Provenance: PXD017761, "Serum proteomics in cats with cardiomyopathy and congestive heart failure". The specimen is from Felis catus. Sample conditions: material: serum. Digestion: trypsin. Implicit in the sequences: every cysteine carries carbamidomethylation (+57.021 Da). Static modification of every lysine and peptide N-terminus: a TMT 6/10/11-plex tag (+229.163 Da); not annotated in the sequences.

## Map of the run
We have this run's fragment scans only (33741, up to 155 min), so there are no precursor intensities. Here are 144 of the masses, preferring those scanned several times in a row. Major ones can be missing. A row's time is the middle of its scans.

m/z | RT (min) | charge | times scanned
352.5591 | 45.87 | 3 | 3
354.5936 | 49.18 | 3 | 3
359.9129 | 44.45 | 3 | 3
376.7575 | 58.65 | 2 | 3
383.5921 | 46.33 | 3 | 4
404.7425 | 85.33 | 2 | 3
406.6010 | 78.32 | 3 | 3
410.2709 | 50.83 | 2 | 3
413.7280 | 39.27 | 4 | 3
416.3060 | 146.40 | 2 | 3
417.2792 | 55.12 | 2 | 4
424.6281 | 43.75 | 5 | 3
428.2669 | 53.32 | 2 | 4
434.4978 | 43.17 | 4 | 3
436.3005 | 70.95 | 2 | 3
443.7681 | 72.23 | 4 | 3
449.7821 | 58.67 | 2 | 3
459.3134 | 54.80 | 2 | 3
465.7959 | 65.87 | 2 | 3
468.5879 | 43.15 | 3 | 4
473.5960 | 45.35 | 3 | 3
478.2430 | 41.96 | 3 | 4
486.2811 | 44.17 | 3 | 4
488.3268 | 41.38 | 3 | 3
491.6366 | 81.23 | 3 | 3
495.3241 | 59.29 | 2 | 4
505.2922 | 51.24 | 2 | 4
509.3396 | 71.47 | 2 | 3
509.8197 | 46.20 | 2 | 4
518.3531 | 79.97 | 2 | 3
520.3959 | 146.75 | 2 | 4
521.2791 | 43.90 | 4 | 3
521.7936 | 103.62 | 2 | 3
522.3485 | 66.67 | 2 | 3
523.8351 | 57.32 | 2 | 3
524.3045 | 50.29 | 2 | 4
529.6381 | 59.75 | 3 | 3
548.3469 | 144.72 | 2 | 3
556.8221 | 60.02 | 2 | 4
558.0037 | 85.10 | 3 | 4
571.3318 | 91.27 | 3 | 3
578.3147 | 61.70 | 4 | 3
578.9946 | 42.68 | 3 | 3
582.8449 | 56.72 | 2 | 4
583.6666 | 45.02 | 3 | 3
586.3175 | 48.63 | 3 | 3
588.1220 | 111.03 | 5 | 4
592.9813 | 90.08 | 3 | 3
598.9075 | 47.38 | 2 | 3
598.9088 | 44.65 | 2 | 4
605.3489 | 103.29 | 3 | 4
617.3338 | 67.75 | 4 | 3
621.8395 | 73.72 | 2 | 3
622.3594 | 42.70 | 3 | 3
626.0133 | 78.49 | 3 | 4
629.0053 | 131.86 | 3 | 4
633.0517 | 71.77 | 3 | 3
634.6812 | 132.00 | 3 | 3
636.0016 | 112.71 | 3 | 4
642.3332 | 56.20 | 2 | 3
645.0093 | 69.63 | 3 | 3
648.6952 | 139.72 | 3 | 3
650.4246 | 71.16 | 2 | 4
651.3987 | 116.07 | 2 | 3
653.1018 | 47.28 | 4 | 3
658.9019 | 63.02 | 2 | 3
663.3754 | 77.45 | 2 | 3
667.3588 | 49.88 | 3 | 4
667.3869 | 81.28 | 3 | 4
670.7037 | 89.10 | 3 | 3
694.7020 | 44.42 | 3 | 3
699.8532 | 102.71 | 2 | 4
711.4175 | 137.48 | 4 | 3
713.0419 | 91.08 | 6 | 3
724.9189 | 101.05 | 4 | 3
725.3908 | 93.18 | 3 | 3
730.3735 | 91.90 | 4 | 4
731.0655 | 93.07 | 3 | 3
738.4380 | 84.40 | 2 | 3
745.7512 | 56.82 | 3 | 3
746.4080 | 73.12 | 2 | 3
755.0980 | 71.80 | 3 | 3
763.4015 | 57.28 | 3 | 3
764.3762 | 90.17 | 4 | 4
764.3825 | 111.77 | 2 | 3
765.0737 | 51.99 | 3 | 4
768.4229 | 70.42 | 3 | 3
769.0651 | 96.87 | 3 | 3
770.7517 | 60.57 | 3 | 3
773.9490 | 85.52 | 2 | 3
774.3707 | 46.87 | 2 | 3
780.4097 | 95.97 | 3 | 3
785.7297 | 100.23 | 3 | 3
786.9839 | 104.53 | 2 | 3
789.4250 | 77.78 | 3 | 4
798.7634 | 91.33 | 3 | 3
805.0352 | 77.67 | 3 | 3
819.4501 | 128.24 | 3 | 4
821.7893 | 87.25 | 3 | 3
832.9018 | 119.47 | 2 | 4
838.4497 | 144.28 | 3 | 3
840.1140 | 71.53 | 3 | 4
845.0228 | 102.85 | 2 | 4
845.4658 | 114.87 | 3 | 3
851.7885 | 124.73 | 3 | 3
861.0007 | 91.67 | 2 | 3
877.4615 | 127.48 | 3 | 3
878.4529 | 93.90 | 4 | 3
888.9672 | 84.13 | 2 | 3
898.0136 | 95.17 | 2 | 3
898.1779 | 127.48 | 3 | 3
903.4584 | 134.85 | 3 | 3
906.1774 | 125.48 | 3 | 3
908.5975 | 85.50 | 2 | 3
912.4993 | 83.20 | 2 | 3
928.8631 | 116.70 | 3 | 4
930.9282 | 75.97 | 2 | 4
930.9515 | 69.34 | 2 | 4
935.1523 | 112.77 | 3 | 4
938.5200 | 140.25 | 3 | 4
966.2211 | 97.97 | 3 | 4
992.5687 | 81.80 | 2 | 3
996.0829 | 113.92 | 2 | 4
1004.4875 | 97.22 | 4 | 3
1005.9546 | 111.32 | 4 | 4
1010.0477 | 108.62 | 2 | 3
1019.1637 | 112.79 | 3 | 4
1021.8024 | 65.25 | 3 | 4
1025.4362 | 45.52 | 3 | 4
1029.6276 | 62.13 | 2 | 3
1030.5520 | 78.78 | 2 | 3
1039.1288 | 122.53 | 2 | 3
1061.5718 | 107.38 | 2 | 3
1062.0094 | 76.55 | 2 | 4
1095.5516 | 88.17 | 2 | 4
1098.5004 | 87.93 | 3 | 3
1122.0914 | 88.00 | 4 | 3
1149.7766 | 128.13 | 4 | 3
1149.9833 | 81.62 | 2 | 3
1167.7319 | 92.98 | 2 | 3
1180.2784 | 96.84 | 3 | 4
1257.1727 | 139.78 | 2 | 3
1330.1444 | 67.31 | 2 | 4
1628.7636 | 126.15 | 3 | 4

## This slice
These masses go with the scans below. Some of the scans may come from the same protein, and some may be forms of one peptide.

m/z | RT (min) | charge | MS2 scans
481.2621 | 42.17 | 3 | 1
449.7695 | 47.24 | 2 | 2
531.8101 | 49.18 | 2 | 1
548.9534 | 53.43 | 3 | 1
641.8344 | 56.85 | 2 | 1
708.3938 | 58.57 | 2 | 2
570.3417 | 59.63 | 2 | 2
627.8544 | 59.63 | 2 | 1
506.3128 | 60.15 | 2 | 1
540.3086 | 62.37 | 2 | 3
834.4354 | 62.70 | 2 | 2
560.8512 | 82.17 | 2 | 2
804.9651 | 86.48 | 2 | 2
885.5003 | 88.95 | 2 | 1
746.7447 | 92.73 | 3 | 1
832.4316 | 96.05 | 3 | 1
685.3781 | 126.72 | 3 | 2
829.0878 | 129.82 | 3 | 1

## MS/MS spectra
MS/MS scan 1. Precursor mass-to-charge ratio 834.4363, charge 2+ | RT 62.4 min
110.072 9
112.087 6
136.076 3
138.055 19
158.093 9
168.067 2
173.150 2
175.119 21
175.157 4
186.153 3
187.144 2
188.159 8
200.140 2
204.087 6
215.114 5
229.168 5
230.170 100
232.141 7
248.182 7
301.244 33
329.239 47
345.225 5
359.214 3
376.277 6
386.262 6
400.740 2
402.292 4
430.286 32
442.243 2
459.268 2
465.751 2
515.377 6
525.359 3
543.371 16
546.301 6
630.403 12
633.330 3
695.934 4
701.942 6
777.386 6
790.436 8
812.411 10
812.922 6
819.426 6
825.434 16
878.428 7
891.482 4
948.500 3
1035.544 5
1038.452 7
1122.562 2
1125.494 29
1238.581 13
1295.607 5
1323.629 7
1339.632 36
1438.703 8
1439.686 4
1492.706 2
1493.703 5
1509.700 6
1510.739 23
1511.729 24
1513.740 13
Marked peaks: 175.119: y1, 232.141: y2, 345.225: y3, 459.268: y4, 546.301: y5, 633.330: y6, 777.386: y8, 878.428: y9, 1038.452: y10, 1125.494: y11, 1238.581: y12, 1339.632: y13, 329.239: b1, 430.286: b2, 543.371: b3, 630.403: b4, 790.436: b5, 891.482: b6, 948.500: b7, 1035.544: b8, 1122.562: b9, 1323.629: b11, 158.093: y1-NH3, 215.114: y2-NH3, 442.243: y4-NH3, 525.359: b3-H2O, 301.244: a1, 402.292: a2, 515.377: a3, 825.434: prec-H2O 2+, 112.087: imm R-NH3, 230.170: tag ion
First choice: VTISCTGSSSNIGR
Match confidence: high, 99%
From: Ig lambda variable (A0A291NHA5)

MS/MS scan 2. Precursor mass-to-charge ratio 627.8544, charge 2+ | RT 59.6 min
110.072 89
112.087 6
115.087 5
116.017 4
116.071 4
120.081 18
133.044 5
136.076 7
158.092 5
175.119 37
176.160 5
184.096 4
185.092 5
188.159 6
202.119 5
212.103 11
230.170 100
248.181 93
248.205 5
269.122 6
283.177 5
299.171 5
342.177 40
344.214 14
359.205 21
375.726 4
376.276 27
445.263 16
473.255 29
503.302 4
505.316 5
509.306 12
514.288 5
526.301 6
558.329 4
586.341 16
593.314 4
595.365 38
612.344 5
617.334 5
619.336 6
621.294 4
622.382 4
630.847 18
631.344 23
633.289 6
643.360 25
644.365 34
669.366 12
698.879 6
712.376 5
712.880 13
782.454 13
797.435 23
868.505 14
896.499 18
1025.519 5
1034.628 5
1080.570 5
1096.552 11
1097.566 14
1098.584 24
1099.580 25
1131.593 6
Marked peaks: 175.119: y1, 359.205: y3, 612.344: y6, 669.366: y7, 782.454: y8, 344.214: b1, 473.255: b2, 586.341: b3, 643.360: b4, 797.435: b6, 896.499: b7, 1080.570: b9, 158.092: y1-NH3, 342.177: y3-NH3, 445.263: a2, 868.505: a7, 619.336: prec-NH3 2+, 212.103: int(GPG), 112.087: imm R-NH3, 230.170: tag ion
First choice: NELGPGVPSR
Match confidence: high, 99%
From: a variant or close relative of Ig lambda variable (A0A291NHA2)

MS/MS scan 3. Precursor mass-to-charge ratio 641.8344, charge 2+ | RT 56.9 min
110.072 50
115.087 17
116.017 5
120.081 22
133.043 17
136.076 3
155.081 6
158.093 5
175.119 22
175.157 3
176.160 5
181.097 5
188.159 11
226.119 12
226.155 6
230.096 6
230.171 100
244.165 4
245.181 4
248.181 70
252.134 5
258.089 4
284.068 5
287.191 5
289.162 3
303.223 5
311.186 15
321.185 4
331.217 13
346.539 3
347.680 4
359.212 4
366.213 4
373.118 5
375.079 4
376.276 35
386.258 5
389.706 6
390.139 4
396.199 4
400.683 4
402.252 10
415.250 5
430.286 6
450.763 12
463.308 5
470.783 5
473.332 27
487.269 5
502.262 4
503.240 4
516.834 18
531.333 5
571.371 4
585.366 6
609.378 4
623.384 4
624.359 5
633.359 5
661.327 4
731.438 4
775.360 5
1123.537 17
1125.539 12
Marked peaks: no ion series assigned
First choice: no confident match

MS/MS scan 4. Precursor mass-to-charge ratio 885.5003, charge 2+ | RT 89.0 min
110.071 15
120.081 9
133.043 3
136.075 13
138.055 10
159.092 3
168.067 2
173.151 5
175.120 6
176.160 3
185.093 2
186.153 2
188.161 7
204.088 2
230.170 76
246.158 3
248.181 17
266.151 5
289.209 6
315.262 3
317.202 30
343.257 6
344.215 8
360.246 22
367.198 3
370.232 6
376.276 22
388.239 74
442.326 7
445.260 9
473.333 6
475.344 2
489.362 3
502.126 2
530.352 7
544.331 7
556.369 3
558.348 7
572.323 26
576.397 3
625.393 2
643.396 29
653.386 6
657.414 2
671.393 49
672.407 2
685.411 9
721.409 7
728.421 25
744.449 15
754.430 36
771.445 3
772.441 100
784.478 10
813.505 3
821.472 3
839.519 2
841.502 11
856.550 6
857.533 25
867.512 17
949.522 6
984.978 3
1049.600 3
Marked peaks: 376.276: y1, 489.362: y2, 576.397: y3, 821.472: y5, 344.215: b1, 445.260: b2, 544.331: b3, 949.522: b6, 136.075: imm Y, 230.170: tag ion
First choice: NTVYLQ[Deamidated]MNSLK
Match confidence: low, 55%
From: IgH variable region (A0A291NGX5), if the peptide is right

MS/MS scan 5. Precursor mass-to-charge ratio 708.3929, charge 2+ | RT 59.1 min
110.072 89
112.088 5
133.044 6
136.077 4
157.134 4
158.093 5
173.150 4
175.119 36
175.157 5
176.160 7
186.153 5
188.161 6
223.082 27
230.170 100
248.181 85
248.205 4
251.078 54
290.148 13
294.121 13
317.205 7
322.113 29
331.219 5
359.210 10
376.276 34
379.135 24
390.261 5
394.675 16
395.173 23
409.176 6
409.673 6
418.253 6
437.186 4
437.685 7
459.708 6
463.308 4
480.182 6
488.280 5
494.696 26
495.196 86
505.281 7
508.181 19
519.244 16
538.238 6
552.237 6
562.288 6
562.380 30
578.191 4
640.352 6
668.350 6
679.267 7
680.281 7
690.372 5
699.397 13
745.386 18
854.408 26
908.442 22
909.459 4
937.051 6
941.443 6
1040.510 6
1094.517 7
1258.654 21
Marked peaks: 376.276: y1, 562.380: y3, 317.205: b1, 418.253: b2, 505.281: b3, 668.350: b4, 854.408: b6, 941.443: b7, 1040.510: b8, 390.261: a2, 640.352: a4, 699.397: prec-H2O 2+, 136.077: imm Y, 230.170: tag ion
First choice: STSYADSVK
Match confidence: medium, 80%
From: Ig-like domain-containing protein (A0ABI7Y3T5), if the peptide is right

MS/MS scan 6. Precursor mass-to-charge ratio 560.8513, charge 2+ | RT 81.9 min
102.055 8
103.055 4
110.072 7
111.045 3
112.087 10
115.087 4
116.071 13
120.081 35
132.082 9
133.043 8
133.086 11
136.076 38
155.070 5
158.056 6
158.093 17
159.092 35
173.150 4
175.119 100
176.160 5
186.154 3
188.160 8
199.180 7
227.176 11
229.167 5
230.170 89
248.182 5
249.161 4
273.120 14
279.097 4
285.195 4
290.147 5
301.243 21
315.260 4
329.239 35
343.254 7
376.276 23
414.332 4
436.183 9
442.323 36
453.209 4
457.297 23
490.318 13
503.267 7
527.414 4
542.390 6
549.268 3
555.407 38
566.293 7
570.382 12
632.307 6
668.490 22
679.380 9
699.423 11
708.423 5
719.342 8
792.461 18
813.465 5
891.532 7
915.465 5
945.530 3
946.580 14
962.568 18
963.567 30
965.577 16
Marked peaks: 175.119: y1, 290.147: y2, 453.209: y3, 566.293: y4, 679.380: y5, 343.254: b1, 442.323: b2, 555.407: b3, 668.490: b4, 946.580: b6, 158.093: y1-NH3, 273.120: y2-NH3, 436.183: y3-NH3, 549.268: y4-NH3, 315.260: a1, 414.332: a2, 527.414: a3, 112.087: imm R-NH3, 136.076: imm Y, 230.170: tag ion
First choice: IVIIYDR
Match confidence: very low, 30%
Competing matches: IVIYIDR [very low, 20%]; LVLYIDR [very low, 20%]
Likely interfering peptide: INIENCFANK, 3+, precursor 560.98. Ions: 376.276: y1, 457.297: b2, 490.318: y2, 570.382: b3, 699.423: b4, 708.423: y4, 813.465: b5

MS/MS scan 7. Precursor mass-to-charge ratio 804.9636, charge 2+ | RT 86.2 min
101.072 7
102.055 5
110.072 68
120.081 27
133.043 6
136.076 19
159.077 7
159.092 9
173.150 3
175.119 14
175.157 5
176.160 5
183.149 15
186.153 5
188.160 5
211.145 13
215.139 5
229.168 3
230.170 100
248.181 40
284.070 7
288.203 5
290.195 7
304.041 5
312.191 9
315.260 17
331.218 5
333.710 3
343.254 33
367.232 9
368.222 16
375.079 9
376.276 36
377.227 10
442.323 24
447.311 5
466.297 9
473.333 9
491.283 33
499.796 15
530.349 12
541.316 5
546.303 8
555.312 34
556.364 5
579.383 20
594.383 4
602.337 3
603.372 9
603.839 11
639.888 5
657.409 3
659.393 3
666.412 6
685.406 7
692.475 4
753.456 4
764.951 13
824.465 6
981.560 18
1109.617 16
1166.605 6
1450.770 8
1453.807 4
Marked peaks: 343.254: b1, 442.323: b2, 579.383: b3, 666.412: b4, 981.560: b7, 491.283: b7 2+, 1109.617: b8, 555.312: b8 2+, 603.839: b9 2+, 546.303: b8-H2O 2+, 315.260: a1, 312.191: int(PLT), 101.072: imm Q, 110.072: imm H, 230.170: tag ion
First choice: IVHSSLDQPLTGL
Match confidence: high, 99%
From: Ig-like domain-containing protein (AZGP1, A0ABI7WDX1)

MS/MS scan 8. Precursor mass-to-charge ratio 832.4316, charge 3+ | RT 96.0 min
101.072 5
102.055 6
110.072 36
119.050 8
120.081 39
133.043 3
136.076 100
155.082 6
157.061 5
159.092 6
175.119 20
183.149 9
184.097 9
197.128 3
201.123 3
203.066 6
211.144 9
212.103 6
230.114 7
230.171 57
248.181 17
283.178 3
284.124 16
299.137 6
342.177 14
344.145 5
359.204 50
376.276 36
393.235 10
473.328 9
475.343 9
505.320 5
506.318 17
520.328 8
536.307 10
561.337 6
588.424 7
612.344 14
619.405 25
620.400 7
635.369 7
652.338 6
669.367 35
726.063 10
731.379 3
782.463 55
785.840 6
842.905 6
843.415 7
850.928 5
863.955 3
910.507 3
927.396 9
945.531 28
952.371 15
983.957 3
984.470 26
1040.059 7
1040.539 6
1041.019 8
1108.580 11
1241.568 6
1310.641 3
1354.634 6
Marked peaks: 175.119: y1, 359.204: y3, 612.344: y6, 669.367: y7, 910.507: y9, 393.235: b1, 506.318: b2, 619.405: b3, 782.463: b4, 945.531: b5, 1108.580: b6, 1310.641: b8, 342.177: y3-NH3, 652.338: y7-NH3, 155.082: int(GP), 197.128: int(VP), 203.066: int(SD), 212.103: int(GPG), 230.114: int(TQ), 101.072: imm Q, 136.076: imm Y, 230.171: tag ion
First choice: YLLYYYSDSSTQLGPGVPSR
Match confidence: high, 99%
From: Ig lambda variable (A0A291NHA2)

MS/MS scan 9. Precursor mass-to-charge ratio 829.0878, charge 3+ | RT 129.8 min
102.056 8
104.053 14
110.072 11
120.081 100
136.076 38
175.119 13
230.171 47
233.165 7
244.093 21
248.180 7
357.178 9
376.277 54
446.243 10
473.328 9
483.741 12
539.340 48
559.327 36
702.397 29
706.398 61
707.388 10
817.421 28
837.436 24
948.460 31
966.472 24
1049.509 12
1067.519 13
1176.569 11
Marked peaks: 376.277: y1, 539.340: y2, 702.397: y3, 817.421: y4, 948.460: y5, 1176.569: y7, 446.243: b2, 559.327: b3, 706.398: b4, 837.436: b5, 966.472: b6, 1067.519: b7, 1049.509: b7-H2O, 244.093: int(QD), 357.178: int(LQD), 102.056: imm E, 104.053: imm M, 120.081: imm F, 136.076: imm Y
First choice: ESIFMETLQDIMDYYK picked at isotope +1
Match confidence: high, 98%
From: Ig-like domain-containing protein (AZGP1, A0ABI7WDX1)

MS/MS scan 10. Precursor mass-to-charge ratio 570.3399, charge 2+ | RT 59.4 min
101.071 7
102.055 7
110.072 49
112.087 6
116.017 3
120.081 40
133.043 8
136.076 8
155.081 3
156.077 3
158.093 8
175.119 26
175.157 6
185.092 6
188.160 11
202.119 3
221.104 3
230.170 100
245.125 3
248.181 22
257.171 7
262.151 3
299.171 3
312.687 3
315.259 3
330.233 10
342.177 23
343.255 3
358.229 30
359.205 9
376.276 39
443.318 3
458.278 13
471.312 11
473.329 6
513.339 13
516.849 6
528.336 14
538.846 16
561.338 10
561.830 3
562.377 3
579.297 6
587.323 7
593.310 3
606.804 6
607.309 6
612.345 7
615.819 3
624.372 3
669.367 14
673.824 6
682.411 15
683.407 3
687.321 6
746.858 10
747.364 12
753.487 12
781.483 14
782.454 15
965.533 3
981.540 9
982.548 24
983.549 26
Compared with scan 8, the neutral mass is about 1355.61 Da lighter. The peaks in common include scan 8's y1, y3, y6 and y7.
Marked peaks: 175.119: y1, 262.151: y2, 359.205: y3, 458.278: y4, 612.345: y6, 669.367: y7, 782.454: y8, 358.229: b1, 471.312: b2, 528.336: b3, 682.411: b5, 781.483: b6, 158.093: y1-NH3, 245.125: y2-NH3, 342.177: y3-NH3, 330.233: a1, 443.318: a2, 753.487: a6, 561.338: prec-H2O 2+, 561.830: prec-NH3 2+, 101.071: imm Q, 112.087: imm R-NH3, 230.170: tag ion
First choice: QLGPGVPSR
Match confidence: high, 99%
From: Ig lambda variable (A0A291NHA2)

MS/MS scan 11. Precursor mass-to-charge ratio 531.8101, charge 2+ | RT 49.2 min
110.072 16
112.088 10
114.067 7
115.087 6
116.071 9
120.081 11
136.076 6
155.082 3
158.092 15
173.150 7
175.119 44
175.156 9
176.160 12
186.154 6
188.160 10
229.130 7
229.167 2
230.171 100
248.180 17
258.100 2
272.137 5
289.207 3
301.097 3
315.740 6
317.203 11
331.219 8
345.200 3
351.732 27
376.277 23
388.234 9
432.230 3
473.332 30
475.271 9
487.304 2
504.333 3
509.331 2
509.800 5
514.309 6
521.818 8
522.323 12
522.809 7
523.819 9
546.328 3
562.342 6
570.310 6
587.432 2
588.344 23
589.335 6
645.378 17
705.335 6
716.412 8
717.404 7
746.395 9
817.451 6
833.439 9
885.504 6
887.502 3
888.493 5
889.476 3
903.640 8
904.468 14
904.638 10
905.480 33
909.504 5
Marked peaks: 175.119: y1, 317.203: b1, 388.234: b2, 475.271: b3, 588.344: b4, 645.378: b5, 716.412: b6, 817.451: b7, 888.493: b8, 158.092: y1-NH3, 229.130: y2-NH3, 289.207: a1, 522.809: prec-H2O 2+, 112.088: imm R-NH3, 230.171: tag ion
First choice: SASLGATAR
Match confidence: high, 99%
From: Ig lambda variable (A0A291NHA2)

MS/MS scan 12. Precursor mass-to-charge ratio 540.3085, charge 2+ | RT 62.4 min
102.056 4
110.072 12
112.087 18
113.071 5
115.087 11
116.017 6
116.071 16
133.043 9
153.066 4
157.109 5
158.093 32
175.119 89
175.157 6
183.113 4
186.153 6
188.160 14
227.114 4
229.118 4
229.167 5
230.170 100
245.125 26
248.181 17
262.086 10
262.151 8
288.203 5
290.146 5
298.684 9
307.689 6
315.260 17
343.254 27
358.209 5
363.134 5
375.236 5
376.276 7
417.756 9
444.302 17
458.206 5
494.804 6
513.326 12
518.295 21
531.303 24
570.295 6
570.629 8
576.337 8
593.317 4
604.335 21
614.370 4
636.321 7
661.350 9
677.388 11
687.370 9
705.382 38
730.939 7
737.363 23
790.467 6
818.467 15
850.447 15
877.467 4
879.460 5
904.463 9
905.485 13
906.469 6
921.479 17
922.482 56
Marked peaks: 175.119: y1, 262.151: y2, 375.236: y3, 636.321: y5, 737.363: y6, 343.254: b1, 444.302: b2, 604.335: b3, 705.382: b4, 818.467: b5, 157.109: y1-H2O, 158.093: y1-NH3, 245.125: y2-NH3, 358.209: y3-NH3, 687.370: b4-H2O, 315.260: a1, 576.337: a3, 677.388: a4, 790.467: a5, 531.303: prec-H2O 2+, 262.086: int(TC), 363.134: int(TCT), 112.087: imm R-NH3, 133.043: imm C(cam), 230.170: tag ion
First choice: LTCTLSR
Match confidence: high, 99%
From: Ig lambda variable (A0A291NHA2)

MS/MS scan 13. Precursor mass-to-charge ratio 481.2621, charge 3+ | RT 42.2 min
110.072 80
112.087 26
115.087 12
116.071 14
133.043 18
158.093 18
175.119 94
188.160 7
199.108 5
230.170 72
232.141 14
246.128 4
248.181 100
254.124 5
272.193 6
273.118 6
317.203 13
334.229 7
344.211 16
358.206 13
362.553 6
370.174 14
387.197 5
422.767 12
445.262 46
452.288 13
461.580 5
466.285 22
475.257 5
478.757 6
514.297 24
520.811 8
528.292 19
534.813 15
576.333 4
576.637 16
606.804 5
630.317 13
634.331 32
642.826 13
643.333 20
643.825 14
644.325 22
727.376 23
Marked peaks: 175.119: y1, 387.197: y3, 630.317: y6, 727.376: y7, 344.211: b1, 445.262: b2, 358.206: b4 2+, 478.757: b7 2+, 528.292: b8 2+, 634.331: b10 2+, 158.093: y1-NH3, 273.118: y2-NH3, 370.174: y3-NH3, 475.257: prec-H2O 3+, 112.087: imm R-NH3, 230.170: tag ion
First choice: NTNRPSGVPDR
Match confidence: high, 99%
From: Ig lambda variable (A0A291NHA5)

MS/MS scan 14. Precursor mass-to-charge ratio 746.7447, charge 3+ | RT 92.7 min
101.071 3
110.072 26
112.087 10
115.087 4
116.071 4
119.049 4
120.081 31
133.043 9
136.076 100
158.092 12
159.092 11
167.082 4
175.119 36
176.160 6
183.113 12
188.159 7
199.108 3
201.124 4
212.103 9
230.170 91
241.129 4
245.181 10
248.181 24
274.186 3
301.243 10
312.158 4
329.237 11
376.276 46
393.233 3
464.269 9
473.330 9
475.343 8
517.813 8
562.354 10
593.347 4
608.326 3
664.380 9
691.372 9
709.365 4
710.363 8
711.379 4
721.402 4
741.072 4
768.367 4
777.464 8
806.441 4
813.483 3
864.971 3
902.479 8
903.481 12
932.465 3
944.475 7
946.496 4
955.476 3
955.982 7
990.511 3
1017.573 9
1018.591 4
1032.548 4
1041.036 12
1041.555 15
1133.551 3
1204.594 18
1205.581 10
Marked peaks: 175.119: y1, 944.475: y8, 1204.594: y10, 955.476: y16 2+, 329.237: b1, 593.347: b3, 664.380: b4, 777.464: b5, 517.813: b7 2+, 691.372: b10 2+, 864.971: b13 2+, 946.496: b14 2+, 1032.548: b16 2+, 158.092: y1-NH3, 1017.573: b7-NH3, 301.243: a1, 741.072: prec-NH3 3+, 112.087: imm R-NH3, 120.081: imm F, 136.076: imm Y, 230.170: tag ion
First choice: VYTALTRPYSLFSYATR
Match confidence: high, 99%
From: Pentraxin family member (CRP, A0ABI7XJI2)

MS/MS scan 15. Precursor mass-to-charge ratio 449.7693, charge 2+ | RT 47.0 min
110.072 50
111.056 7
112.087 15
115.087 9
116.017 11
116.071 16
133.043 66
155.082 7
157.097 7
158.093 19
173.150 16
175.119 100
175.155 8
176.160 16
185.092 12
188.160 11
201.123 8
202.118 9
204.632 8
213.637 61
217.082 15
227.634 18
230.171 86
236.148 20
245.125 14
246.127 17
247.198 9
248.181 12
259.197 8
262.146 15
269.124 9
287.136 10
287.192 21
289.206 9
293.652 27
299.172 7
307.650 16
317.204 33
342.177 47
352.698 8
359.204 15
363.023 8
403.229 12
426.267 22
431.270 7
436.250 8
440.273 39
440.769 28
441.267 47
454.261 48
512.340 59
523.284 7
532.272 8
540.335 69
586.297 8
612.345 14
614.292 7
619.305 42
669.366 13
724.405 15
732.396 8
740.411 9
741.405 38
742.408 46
Relative to scan 10, this peptide measures about 241.14 Da lighter. Shared peaks include that scan's y1, y3 and y6. Moved by the same mass: scan 10's b3 to 287.192 (b1 here), b5 to 441.267 (b3 here), b6 to 540.335 (b4 here).
Marked peaks: 175.119: y1, 359.204: y3, 612.345: y6, 287.192: b1, 441.267: b3, 540.335: b4, 158.093: y1-NH3, 245.125: y2-NH3, 342.177: y3-NH3, 259.197: a1, 512.340: a4, 440.769: prec-H2O 2+, 112.087: imm R-NH3, 230.171: tag ion
First choice: GPGVPSR
Match confidence: fairly high, 95%
From: Ig lambda variable (A0A291NHA2)

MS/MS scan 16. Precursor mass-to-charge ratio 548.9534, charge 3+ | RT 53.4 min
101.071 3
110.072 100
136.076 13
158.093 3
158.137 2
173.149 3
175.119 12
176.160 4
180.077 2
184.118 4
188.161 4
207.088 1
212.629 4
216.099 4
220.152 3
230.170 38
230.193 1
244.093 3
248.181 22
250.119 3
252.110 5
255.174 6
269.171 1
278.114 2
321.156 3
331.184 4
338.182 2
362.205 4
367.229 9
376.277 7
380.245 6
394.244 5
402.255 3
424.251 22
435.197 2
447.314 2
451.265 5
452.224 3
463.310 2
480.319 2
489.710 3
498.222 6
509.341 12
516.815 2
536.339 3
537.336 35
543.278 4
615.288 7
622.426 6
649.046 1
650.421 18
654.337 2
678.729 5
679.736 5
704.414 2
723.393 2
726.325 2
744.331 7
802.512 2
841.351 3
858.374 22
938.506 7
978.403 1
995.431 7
Marked peaks: 175.119: y1, 338.182: y2, 452.224: y3, 615.288: y4, 744.331: y5, 858.374: y6, 995.431: y7, 498.222: y7 2+, 367.229: b1, 184.118: b1 2+, 424.251: b2, 212.629: b2 2+, 537.336: b3, 269.171: b3 2+, 650.421: b4, 394.244: b5 2+, 451.265: b6 2+, 654.337: b9 2+, 158.093: y1-NH3, 321.156: y2-NH3, 435.197: y3-NH3, 726.325: y5-H2O, 841.351: y6-NH3, 978.403: y7-NH3, 489.710: y7-NH3 2+, 509.341: a3, 622.426: a4, 543.278: prec-NH3 3+, 216.099: int(NE-CO), 244.093: int(NE), 250.119: int(YN-CO), 252.110: int(HN), 278.114: int(YN), 110.072: imm H, 136.076: imm Y, 230.170: tag ion
First choice: HGLLHNEYNYR
Match confidence: high, 99%
From: Sushi domain-containing protein (A0ABI7ZLC8)

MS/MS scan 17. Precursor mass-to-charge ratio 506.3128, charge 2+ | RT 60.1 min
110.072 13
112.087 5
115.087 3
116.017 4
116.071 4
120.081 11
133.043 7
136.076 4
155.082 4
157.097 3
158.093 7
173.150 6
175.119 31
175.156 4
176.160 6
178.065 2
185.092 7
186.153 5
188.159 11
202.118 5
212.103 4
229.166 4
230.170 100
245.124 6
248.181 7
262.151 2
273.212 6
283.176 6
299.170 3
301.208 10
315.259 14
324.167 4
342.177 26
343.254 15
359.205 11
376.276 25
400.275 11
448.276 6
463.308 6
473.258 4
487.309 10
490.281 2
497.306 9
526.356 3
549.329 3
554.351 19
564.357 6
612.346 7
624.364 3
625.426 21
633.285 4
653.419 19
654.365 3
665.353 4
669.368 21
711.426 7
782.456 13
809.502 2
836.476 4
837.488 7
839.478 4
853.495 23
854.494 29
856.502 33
Relative to scan 15, this peptide measures about 113.09 Da heavier. The peaks in common include scan 15's y1, y3 and y6. Moved by the same mass: scan 15's b1 to 400.275 (b2 here), b3 to 554.351 (b4 here), b4 to 653.419 (b5 here).
Marked peaks: 175.119: y1, 262.151: y2, 359.205: y3, 612.346: y6, 669.368: y7, 343.254: b1, 400.275: b2, 554.351: b4, 653.419: b5, 158.093: y1-NH3, 245.124: y2-NH3, 342.177: y3-NH3, 315.259: a1, 526.356: a4, 625.426: a5, 497.306: prec-H2O 2+, 212.103: int(GPG), 112.087: imm R-NH3, 230.170: tag ion
First choice: LGPGVPSR
Match confidence: high, 99%
From: Ig lambda variable (A0A291NHA2)

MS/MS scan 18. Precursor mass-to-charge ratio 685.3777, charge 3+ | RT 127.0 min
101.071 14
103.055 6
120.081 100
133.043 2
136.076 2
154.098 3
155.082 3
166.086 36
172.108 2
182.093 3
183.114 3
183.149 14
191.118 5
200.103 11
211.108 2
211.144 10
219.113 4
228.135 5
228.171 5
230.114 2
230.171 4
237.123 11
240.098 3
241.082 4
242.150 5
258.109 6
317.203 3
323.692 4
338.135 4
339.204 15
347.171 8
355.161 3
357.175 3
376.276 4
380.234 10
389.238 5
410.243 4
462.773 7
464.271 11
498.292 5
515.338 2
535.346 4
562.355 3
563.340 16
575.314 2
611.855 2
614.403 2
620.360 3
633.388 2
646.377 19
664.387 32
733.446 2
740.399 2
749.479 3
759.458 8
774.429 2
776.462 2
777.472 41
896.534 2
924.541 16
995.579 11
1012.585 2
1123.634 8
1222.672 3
Marked peaks: 166.086: y1, 237.123: y2, 575.314: y5, 317.203: b1, 464.271: b2, 563.340: b3, 664.387: b4, 777.472: b5, 924.541: b6, 995.579: b7, 1123.634: b8, 219.113: y2-H2O, 347.171: y3-H2O, 646.377: b4-H2O, 759.458: b5-H2O, 535.346: a3, 749.479: a5, 172.108: int(AQ-CO), 183.149: int(PL-CO), 200.103: int(AQ), 211.144: int(PL), 228.135: int(QV), 230.114: int(QE-CO), 240.098: int(QE-H2O), 242.150: int(LQ), 258.109: int(QE), 339.204: int(PLQ), 355.161: int(QEP), 357.175: int(VQE), 410.243: int(PLQA), 101.071: imm Q, 120.081: imm F, 230.171: tag ion
First choice: SFVTLFAQVQEPLQAF
Match confidence: high, 99%
From: Pentraxin family member (CRP, A0ABI7XJI2)

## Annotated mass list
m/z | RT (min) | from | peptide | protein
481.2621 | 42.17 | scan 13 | NTNRPSGVPDR | Ig lambda variable (A0A291NHA5)
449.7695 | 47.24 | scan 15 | GPGVPSR | Ig lambda variable (A0A291NHA2)
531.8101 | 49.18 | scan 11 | SASLGATAR | Ig lambda variable (A0A291NHA2)
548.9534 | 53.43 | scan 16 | HGLLHNEYNYR | Sushi domain-containing protein (A0ABI7ZLC8)
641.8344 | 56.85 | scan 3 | unknown | -
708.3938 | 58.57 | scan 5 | STSYADSVK (uncertain) | Ig-like domain-containing protein (A0ABI7Y3T5), if the peptide is right
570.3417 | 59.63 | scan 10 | QLGPGVPSR | Ig lambda variable (A0A291NHA2)
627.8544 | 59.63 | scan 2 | NELGPGVPSR | a variant or close relative of Ig lambda variable (A0A291NHA2)
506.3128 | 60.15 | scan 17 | LGPGVPSR | Ig lambda variable (A0A291NHA2)
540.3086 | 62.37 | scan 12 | LTCTLSR | Ig lambda variable (A0A291NHA2)
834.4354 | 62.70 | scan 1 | VTISCTGSSSNIGR | Ig lambda variable (A0A291NHA5)
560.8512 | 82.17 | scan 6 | IVIIYDR (only a guess) | -
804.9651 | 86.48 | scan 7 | IVHSSLDQPLTGL | AZGP1
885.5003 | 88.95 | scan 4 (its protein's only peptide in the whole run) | NTVYLQ[Deamidated]MNSLK (uncertain) | IgH variable region (A0A291NGX5), if the peptide is right (rests on one peptide)
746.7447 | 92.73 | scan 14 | VYTALTRPYSLFSYATR | CRP
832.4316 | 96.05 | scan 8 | YLLYYYSDSSTQLGPGVPSR | Ig lambda variable (A0A291NHA2)
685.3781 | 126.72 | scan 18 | SFVTLFAQVQEPLQAF | CRP
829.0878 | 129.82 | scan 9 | ESIFMETLQDIMDYYK picked at isotope +1 | AZGP1

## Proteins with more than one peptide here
- Scans 1 and 13: 2 peptides of Ig lambda variable (A0A291NHA5). These scans cover residues 37-50 and 72-82 of its 192 residues.
- Scans 2, 8, 10, 11, 12, 15 and 17: 7 peptides of Ig lambda variable (A0A291NHA2) or of its close relatives.
- Scans 7 and 9: 2 peptides of Ig-like domain-containing protein (AZGP1, A0ABI7WDX1). These scans cover residues 94-109 and 280-292 of its 296 residues.
- Scans 14 and 18: 2 peptides of Pentraxin family member (CRP, A0ABI7XJI2). These scans cover residues 37-52 and 58-74 of its 223 residues.